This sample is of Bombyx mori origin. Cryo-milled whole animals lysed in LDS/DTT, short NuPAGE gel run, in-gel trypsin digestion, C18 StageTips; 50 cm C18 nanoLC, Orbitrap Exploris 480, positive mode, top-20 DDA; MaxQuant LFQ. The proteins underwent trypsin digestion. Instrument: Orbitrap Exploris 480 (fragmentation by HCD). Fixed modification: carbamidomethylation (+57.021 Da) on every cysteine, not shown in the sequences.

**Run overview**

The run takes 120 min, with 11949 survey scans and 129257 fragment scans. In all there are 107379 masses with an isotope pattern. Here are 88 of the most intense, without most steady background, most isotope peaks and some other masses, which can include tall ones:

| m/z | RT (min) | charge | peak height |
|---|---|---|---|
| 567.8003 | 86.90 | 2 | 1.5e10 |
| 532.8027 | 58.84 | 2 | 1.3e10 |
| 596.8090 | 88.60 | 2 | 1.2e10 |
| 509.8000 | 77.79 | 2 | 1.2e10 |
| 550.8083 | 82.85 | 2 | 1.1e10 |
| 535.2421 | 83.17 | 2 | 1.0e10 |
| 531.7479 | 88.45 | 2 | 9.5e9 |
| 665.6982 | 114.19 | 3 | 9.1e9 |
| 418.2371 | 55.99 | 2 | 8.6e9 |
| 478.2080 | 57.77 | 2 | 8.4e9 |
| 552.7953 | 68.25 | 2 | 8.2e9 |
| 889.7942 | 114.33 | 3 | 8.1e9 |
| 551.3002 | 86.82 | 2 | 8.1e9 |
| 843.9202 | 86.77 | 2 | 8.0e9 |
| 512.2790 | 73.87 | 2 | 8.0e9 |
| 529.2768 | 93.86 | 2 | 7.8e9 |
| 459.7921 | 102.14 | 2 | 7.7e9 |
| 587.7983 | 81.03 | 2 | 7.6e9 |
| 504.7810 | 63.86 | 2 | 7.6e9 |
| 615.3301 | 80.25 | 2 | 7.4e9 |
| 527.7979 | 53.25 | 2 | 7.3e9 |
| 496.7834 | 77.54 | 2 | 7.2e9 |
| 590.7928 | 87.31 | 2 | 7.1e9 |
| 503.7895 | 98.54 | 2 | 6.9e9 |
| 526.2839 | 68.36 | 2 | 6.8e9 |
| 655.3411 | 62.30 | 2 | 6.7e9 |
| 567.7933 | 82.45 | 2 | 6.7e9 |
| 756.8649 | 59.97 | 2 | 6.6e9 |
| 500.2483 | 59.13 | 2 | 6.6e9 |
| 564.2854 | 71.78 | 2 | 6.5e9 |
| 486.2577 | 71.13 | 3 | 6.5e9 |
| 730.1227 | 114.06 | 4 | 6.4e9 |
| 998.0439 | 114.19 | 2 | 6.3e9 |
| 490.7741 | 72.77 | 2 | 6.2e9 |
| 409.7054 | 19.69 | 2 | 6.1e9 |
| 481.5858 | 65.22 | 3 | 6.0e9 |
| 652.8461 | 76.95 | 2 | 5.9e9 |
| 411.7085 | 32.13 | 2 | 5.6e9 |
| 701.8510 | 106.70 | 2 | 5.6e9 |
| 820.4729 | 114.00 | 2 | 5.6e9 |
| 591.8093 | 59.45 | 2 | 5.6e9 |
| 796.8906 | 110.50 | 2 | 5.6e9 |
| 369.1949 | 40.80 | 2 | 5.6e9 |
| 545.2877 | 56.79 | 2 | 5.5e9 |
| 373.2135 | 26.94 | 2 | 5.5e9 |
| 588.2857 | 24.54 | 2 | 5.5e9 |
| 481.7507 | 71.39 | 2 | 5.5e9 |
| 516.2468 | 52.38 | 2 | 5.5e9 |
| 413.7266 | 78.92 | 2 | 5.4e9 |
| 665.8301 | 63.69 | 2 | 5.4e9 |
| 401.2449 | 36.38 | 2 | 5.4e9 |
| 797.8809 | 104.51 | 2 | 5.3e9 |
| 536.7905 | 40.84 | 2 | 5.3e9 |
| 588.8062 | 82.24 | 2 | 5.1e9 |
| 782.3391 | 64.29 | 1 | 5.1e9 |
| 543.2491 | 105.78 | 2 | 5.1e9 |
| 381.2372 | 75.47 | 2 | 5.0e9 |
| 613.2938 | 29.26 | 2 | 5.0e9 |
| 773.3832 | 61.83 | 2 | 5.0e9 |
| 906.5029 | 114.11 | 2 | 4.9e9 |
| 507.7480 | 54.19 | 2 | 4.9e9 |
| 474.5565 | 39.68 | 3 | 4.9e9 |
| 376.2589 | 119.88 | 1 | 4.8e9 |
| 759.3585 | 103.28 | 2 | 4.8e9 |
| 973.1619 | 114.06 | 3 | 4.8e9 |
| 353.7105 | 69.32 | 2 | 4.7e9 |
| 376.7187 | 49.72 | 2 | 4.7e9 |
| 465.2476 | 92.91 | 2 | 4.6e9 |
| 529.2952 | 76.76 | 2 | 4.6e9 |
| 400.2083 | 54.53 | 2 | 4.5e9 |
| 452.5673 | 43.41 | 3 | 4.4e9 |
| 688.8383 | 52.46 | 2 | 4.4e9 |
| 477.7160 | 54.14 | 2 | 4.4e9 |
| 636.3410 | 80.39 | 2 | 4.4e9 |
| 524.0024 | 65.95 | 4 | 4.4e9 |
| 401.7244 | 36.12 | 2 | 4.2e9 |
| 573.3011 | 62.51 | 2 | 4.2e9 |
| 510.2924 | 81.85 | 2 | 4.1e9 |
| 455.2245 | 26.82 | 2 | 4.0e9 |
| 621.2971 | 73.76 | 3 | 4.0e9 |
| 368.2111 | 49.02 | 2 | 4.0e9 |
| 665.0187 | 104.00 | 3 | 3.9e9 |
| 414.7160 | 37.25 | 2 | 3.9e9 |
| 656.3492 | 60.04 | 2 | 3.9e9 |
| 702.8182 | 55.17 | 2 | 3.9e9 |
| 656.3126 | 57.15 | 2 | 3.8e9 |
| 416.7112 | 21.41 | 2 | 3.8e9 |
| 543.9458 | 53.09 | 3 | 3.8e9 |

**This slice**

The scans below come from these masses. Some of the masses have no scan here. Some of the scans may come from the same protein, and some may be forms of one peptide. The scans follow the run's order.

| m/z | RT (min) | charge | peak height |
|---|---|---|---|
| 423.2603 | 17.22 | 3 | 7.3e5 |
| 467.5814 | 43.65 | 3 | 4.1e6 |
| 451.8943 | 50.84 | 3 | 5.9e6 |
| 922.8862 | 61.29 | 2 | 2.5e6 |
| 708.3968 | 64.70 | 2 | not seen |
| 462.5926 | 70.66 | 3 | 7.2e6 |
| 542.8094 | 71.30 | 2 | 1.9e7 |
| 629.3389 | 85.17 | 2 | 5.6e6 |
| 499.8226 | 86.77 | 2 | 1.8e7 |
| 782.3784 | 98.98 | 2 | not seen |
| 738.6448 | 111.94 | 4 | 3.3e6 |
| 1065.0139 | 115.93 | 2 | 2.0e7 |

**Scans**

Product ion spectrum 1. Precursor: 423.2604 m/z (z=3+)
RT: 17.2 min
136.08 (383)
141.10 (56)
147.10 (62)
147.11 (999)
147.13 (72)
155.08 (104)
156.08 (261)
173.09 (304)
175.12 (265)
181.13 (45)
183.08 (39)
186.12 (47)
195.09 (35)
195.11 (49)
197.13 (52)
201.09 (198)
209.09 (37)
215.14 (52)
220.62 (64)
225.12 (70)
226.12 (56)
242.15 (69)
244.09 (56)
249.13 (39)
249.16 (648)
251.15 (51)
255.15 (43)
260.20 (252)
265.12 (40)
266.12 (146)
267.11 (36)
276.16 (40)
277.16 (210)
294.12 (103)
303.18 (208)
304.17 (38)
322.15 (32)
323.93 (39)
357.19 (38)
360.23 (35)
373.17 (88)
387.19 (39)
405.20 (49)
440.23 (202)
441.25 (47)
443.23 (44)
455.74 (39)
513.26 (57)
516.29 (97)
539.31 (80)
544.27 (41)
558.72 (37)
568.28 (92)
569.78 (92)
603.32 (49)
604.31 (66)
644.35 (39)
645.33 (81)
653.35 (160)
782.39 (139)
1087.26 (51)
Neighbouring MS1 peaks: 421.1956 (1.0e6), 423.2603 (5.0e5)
Assigned peaks: no ion series assigned
Likeliest peptide: none found
A peptide near this m/z would explain some peaks: LQDKENVHGAR (3+), giving y_1+ 175.12, y_3+ 303.18, y_4+ 440.23, y_5+ 539.31, y_6+ 653.35, y_7+ 782.39

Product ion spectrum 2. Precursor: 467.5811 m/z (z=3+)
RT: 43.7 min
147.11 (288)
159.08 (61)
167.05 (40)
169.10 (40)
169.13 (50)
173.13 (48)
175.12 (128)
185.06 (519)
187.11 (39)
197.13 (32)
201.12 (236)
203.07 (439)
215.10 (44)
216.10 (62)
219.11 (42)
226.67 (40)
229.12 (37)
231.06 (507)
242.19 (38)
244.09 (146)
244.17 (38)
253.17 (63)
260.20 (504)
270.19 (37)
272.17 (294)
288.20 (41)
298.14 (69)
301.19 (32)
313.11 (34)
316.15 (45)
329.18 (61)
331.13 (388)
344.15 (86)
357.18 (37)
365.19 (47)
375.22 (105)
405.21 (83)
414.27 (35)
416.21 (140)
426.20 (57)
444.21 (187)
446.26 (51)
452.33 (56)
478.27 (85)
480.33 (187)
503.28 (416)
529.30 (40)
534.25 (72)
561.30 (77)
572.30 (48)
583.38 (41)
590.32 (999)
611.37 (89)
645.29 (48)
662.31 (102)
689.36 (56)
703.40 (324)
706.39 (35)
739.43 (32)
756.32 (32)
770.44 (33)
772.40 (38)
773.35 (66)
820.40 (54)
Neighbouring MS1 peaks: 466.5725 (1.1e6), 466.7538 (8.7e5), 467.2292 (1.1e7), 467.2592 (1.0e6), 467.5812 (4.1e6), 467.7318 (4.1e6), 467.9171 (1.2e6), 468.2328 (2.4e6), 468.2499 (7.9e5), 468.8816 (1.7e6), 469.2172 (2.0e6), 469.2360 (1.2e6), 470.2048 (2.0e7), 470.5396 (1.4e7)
Assigned peaks:
- b_4+, 480.33
- y_1+, 175.12
- y_5+, 662.31
- b_5+, 611.37
- y_3+, 405.21
- y_4+, 534.25
- y_6-NH3+, 773.35
- b_2-NH3+, 253.17
- a_4+, 452.33
- y_5-NH3+, 645.29
- a_5+, 583.38
- b_2+, 270.19
- b_6+, 739.43
Likeliest peptide: IRPLMQQETER (90%)
Probably co-isolated: DDLSGADIK (2+), giving y_1+ 147.11, b_2+ 231.06, y_2+ 260.20, b_3+ 344.15, y_3+ 375.22, y_4+ 446.26, y_5+ 503.28, y_6+ 590.32, y_7+ 703.40

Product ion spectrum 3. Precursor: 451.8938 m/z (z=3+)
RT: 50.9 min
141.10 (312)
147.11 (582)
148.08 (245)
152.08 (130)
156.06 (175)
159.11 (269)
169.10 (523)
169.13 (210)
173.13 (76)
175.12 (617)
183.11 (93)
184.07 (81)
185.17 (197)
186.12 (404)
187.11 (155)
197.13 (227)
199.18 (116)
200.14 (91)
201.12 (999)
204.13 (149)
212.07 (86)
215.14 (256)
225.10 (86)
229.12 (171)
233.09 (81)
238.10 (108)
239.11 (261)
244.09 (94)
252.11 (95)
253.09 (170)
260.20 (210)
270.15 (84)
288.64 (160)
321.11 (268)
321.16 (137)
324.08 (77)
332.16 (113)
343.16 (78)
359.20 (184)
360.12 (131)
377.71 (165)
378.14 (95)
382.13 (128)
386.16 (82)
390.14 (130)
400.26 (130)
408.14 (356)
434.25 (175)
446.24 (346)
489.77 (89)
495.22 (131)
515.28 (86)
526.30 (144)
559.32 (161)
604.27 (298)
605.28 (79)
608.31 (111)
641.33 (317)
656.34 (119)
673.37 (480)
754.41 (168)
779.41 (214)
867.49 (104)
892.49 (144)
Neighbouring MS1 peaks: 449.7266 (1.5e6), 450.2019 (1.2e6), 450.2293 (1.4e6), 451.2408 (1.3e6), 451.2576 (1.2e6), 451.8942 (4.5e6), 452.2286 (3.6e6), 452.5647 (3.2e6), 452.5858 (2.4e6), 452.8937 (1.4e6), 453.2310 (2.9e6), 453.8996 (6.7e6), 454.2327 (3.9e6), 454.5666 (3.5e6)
Assigned peaks:
- y_1+, 147.11
- y_5+, 641.33
- y_2+, 260.20
- y_7++, 434.25
- y_6+, 754.41
- y_6++, 377.71
- y_4+, 526.30
- y_5++, 321.16
- y_7+, 867.49
- y_8-H2O++, 489.77
- b_2-NH3+, 212.07
Likeliest peptide: NNEELIDHEIK (99%)

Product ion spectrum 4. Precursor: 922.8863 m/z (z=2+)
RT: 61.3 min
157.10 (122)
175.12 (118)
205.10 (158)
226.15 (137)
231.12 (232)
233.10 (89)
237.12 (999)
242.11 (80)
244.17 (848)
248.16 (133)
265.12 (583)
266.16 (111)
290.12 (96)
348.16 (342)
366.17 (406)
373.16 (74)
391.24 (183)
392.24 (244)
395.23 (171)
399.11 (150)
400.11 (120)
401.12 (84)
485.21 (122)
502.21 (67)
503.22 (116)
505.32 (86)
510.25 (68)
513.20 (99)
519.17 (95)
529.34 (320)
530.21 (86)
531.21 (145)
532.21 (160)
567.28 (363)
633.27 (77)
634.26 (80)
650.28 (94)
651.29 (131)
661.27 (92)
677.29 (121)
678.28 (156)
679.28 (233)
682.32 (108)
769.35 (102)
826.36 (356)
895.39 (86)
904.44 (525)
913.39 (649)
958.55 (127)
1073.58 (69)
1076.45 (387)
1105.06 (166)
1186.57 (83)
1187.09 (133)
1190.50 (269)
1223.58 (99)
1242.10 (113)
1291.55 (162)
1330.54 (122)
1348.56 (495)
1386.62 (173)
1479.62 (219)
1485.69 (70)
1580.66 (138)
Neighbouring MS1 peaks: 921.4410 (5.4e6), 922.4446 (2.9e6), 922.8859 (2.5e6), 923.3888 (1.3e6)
Assigned peaks:
- a_2+, 237.12
- y_9+, 913.39
- b_2+, 265.12
- y_13+, 1348.56
- b_3+, 366.17
- b_10+, 1076.45
- y_5+, 567.28
- y_8+, 826.36
- b_3-H2O+, 348.16
- y_11+, 1190.50
- y_14+, 1479.62
- y_3+, 395.23
- y_12+, 1291.55
- TM-CO internal, 205.10
- y_15+, 1580.66
- y_2+, 248.16
- y_13-H2O+, 1330.54
- y_6+, 682.32
- y_7+, 769.35
- TMG internal, 290.12
- TM internal, 233.10
- y_9-H2O+, 895.39
- y_10-NH3++, 530.21
- y_4+, 510.25
Likeliest peptide: TYTMGTNYSGSDGDFTK (99%)

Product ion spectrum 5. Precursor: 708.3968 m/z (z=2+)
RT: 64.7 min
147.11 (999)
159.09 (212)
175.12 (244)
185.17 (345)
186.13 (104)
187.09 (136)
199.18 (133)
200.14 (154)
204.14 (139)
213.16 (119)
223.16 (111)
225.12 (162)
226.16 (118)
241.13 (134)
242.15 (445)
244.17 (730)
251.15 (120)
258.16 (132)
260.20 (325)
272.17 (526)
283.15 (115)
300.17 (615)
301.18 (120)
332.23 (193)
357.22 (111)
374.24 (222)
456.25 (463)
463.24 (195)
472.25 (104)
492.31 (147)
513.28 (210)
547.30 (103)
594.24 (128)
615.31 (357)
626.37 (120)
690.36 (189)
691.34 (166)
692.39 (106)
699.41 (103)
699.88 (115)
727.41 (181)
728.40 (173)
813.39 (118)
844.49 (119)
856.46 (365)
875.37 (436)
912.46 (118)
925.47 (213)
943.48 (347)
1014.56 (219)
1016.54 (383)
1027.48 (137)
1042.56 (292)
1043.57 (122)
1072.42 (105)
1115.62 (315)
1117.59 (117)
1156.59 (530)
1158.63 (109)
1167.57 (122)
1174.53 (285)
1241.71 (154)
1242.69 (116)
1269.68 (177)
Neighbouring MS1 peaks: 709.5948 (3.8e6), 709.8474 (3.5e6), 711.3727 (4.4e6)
Assigned peaks:
- y_1+, 147.11
- b_10+, 1156.59
- b_7+, 856.46
- b_5+, 615.31
- b_8+, 943.48
- y_2+, 260.20
- b_9+, 1042.56
- y_3+, 374.24
- a_9+, 1014.56
- b_8-H2O+, 925.47
- b_8-H2O++, 463.24
- b_11+, 1269.68
- b_6+, 728.40
- b_2-NH3+, 241.13
- b_2+, 258.16
- p-NH3++, 699.88
- y_3-NH3+, 357.22
- y_10+, 1158.63
- b_8++, 472.25
Likeliest peptide: TRLEDLQSVNLK (99%)

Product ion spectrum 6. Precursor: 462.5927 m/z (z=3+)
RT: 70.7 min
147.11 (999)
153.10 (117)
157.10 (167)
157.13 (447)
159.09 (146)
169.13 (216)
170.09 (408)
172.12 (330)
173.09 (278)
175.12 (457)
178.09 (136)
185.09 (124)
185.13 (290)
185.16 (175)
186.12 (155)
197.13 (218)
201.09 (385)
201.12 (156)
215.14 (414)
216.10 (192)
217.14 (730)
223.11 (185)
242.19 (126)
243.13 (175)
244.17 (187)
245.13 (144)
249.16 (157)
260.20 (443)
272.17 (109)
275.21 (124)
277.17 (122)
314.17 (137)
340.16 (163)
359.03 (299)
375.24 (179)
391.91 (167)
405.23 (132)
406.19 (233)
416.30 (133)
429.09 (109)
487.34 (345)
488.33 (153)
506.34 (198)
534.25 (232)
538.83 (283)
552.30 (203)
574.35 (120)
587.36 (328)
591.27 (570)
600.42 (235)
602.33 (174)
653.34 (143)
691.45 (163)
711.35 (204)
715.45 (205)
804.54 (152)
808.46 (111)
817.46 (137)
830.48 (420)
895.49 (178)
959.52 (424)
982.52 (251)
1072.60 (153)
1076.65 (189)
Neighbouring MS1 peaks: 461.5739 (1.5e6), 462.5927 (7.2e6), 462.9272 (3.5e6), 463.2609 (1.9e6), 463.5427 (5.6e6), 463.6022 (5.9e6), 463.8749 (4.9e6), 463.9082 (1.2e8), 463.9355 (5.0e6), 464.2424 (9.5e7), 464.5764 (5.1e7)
Assigned peaks:
- y_1+, 147.11
- a_2+, 157.13
- y_8+, 959.52
- y_7+, 830.48
- y_4+, 487.34
- b_2+, 185.13
- y_5+, 600.42
- y_6+, 715.45
- y_9+, 1072.60
- b_3+, 314.17
- y_3+, 416.30
Likeliest peptide: IAELEDDLALRK (99%)

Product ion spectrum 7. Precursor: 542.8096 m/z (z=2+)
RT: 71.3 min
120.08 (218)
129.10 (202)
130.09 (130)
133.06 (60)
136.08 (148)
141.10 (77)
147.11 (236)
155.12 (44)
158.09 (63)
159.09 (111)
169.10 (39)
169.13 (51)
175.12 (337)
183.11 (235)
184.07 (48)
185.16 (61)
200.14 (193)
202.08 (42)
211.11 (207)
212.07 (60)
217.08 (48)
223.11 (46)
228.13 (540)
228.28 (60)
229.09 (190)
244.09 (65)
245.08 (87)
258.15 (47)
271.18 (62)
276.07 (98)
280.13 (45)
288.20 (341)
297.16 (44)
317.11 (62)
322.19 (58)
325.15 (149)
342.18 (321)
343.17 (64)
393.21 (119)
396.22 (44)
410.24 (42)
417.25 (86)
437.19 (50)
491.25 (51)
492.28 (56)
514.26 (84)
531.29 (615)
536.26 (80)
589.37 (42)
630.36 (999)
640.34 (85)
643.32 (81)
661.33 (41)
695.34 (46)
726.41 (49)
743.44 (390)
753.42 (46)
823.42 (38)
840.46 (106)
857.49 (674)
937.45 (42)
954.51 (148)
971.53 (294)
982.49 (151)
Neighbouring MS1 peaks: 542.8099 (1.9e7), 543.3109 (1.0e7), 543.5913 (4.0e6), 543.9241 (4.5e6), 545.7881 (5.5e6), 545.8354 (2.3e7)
Assigned peaks:
- y_5+, 630.36
- y_7+, 857.49
- y_4+, 531.29
- b_2+, 228.13
- y_6+, 743.44
- y_2+, 288.20
- y_1+, 175.12
- b_3+, 342.18
- y_8+, 971.53
- b_2-NH3+, 211.11
- a_2+, 200.14
- NN internal, 229.09
- b_3-NH3+, 325.15
- y_8-NH3+, 954.51
- y_7-NH3+, 840.46
- y_3+, 417.25
- y_4-NH3+, 514.26
- NE internal, 244.09
- y_1-NH3+, 158.09
- y_2-NH3+, 271.18
- y_6-NH3+, 726.41
Likeliest peptide: LNNLVNELR (99%)

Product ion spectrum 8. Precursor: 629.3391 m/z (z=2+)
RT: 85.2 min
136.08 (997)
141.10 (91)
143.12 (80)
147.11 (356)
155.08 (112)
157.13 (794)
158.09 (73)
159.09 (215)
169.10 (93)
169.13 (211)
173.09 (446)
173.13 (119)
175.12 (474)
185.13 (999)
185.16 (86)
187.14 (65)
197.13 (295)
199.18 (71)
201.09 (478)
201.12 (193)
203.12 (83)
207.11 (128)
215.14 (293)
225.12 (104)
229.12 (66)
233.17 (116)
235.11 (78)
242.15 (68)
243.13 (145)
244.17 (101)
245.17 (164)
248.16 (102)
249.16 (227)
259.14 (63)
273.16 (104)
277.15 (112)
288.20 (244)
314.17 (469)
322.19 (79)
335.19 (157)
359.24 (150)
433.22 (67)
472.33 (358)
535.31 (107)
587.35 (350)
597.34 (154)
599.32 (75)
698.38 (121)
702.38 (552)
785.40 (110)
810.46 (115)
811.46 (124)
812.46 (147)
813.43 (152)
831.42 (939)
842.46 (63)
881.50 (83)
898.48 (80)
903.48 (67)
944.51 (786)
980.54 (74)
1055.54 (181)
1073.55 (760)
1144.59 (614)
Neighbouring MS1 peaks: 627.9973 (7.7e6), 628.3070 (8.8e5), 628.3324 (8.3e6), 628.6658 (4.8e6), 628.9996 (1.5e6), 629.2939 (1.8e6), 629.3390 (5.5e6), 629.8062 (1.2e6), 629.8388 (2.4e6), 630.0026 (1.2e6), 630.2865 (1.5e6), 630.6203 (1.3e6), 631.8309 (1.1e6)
Compared with scan 6, this peptide measures about 128.09 Da lighter. The peaks in common include scan 6's b_2+ and b_3+. Moved by the same mass: that scan's y_3+ to 288.20 (y_2+ here), y_4+ to 359.24 (y_3+ here), y_5+ to 472.33 (y_4+ here), y_6+ to 587.35 (y_5+ here), y_7+ to 702.38 (y_6+ here).
Assigned peaks:
- b_2+, 185.13
- y_7+, 831.42
- a_2+, 157.13
- y_8+, 944.51
- y_9+, 1073.55
- y_10+, 1144.59
- y_6+, 702.38
- AE internal, 201.09
- y_1+, 175.12
- b_3+, 314.17
- AE-CO internal, 173.09
- y_4+, 472.33
- y_5+, 587.35
- EL-CO internal, 215.14
- y_2+, 288.20
- DL-CO internal, 201.12
- y_9-H2O+, 1055.54
- y_3+, 359.24
- EL internal, 243.13
- EL-H2O internal, 225.12
- y_1-NH3+, 158.09
- DL internal, 229.12
Likeliest peptide: IAELEDDLALR (99%)

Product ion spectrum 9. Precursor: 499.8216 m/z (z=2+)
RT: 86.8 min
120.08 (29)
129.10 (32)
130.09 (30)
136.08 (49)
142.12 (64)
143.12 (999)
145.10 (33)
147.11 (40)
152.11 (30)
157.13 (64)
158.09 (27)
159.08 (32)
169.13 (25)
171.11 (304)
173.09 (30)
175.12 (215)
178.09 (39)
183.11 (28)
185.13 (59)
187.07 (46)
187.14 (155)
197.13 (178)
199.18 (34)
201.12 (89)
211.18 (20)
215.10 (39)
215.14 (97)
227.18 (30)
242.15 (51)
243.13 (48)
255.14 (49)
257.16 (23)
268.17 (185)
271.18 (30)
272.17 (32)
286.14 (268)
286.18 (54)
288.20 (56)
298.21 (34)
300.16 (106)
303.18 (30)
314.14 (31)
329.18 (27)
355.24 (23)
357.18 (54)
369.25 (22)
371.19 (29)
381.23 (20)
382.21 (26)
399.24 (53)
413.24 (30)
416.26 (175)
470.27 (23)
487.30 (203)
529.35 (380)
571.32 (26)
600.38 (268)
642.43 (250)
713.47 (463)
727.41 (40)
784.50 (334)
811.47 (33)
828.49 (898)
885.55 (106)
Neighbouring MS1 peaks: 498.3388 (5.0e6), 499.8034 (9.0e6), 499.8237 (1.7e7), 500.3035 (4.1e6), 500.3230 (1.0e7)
Assigned peaks:
- y_6+, 713.47
- y_7+, 784.50
- y_5+, 600.38
- y_1+, 175.12
- y_4+, 487.30
- b_3-H2O+, 268.17
- b_2-H2O+, 197.13
- y_3+, 416.26
- a_2+, 187.14
- y_8+, 885.55
- b_2+, 215.14
- b_3+, 286.18
- y_3-NH3+, 399.24
- ALL internal, 298.21
- y_2+, 303.18
- y_1-NH3+, 158.09
- ALLA internal, 369.25
Likeliest peptide: LTALLALQR (99%)
Probably co-isolated: AVDALLQLR (2+), giving b_2+ 171.11, b_3+ 286.14, y_2+ 288.20, b_4+ 357.18, y_4+ 529.35, y_5+ 642.43, y_7+ 828.49

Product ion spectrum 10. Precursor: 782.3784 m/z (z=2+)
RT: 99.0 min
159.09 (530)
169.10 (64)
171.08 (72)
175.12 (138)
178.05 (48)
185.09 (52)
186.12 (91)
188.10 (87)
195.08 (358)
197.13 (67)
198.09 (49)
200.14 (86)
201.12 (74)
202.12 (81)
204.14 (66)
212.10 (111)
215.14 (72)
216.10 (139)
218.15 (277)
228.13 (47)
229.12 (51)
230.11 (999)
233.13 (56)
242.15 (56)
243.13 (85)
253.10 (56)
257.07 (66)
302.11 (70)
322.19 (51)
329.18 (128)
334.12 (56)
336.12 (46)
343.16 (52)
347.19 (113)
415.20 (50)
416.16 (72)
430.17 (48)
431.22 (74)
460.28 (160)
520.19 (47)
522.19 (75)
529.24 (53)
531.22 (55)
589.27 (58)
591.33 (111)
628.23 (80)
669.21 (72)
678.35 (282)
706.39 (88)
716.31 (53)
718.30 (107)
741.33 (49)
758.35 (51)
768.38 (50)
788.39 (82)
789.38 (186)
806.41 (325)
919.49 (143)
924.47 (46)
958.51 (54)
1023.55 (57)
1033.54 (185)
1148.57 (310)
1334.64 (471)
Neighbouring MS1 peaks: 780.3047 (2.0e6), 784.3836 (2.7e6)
Assigned peaks:
- b_2+, 230.11
- imm. W, 159.09
- y_11+, 1334.64
- y_7+, 806.41
- y_10+, 1148.57
- y_6+, 678.35
- y_2+, 218.15
- y_7-NH3+, 789.38
- y_9+, 1033.54
- y_4+, 460.28
- y_8+, 919.49
- QS internal, 216.10
- y_3-H2O+, 329.18
- y_3+, 347.19
- b_2-H2O+, 212.10
- y_5+, 591.33
- QS-CO internal, 188.10
- y_2-H2O+, 200.14
- LE internal, 243.13
- y_7-H2O+, 788.39
- a_2+, 202.12
- b_5-NH3+, 628.23
- y_2-NH3+, 201.12
- WDN internal, 416.16
- LE-CO internal, 215.14
- WD internal, 302.11
- IQ internal, 242.15
- b_4+, 531.22
- WDNI internal, 529.24
- DNI internal, 343.16
- b_6+, 758.35
- QS-H2O internal, 198.09
- b_6-NH3+, 741.33
- QWD internal, 430.17
- NI internal, 228.13
Likeliest peptide: TQWDNIQSMLEAK (99%)

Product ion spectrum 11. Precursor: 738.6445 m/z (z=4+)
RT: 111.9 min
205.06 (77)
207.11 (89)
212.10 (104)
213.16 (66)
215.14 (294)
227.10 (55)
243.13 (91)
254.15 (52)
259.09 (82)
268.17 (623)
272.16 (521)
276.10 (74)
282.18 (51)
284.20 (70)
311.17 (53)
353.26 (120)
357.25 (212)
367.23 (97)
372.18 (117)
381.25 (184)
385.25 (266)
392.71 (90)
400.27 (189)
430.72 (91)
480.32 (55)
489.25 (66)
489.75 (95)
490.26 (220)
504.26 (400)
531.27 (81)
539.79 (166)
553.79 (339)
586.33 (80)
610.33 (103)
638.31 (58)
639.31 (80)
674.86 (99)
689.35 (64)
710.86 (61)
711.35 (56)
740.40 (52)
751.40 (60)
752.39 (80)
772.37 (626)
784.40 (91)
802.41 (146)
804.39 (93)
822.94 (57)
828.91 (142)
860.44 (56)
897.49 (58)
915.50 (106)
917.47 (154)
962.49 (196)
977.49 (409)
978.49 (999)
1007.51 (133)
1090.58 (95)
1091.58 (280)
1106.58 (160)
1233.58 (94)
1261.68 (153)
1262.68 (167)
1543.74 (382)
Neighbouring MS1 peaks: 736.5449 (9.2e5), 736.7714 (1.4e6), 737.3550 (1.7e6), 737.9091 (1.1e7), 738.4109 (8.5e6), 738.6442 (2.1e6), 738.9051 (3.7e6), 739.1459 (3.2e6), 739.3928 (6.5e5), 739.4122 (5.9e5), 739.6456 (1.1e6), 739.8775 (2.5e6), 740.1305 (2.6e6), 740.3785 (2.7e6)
Assigned peaks: no ion series assigned
Likeliest peptide: unassigned
A peptide near this m/z would explain some peaks: TLGILPEIGFQMR (2+), giving b_2+ 215.14, b_3+ 272.16, b_4+ 385.25, y_5+ 638.31, y_6+ 751.40, y_8+ 977.49, y_9+ 1090.58

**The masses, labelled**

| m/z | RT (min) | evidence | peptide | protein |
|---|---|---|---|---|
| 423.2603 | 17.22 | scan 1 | unknown | - |
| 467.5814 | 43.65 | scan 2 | IRPLMQQETER | Kinesin motor domain-containing protein (A0A8R2HP16) |
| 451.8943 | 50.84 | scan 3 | NNEELIDHEIK | Kinesin motor domain-containing protein (A0A8R2HP16) |
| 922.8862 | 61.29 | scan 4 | TYTMGTNYSGSDGDFTK | Kinesin motor domain-containing protein (A0A8R2HP16) |
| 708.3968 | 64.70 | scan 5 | TRLEDLQSVNLK | Kinesin motor domain-containing protein (A0A8R2HP16) |
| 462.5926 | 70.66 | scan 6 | IAELEDDLALRK | Kinesin motor domain-containing protein (A0A8R2HP16) |
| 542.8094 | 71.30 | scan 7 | LNNLVNELR | Kinesin motor domain-containing protein (A0A8R2HP16) |
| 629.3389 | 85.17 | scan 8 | IAELEDDLALR | Kinesin motor domain-containing protein (A0A8R2HP16) |
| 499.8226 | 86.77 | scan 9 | LTALLALQR | Kinesin motor domain-containing protein (A0A8R2HP16) |
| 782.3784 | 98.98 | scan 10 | TQWDNIQSMLEAK | Kinesin motor domain-containing protein (A0A8R2HP16) |
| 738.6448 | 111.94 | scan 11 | unknown | - |
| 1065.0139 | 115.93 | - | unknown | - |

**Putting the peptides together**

- Scans 2, 3, 4, 5, 6, 7, 8, 9 and 10: 9 peptides of Kinesin motor domain-containing protein (A0A8R2HP16). These scans cover residues 18-28, 96-112, 357-365, 474-496, 795-806, 827-839 and 904-912 of its 1204 residues.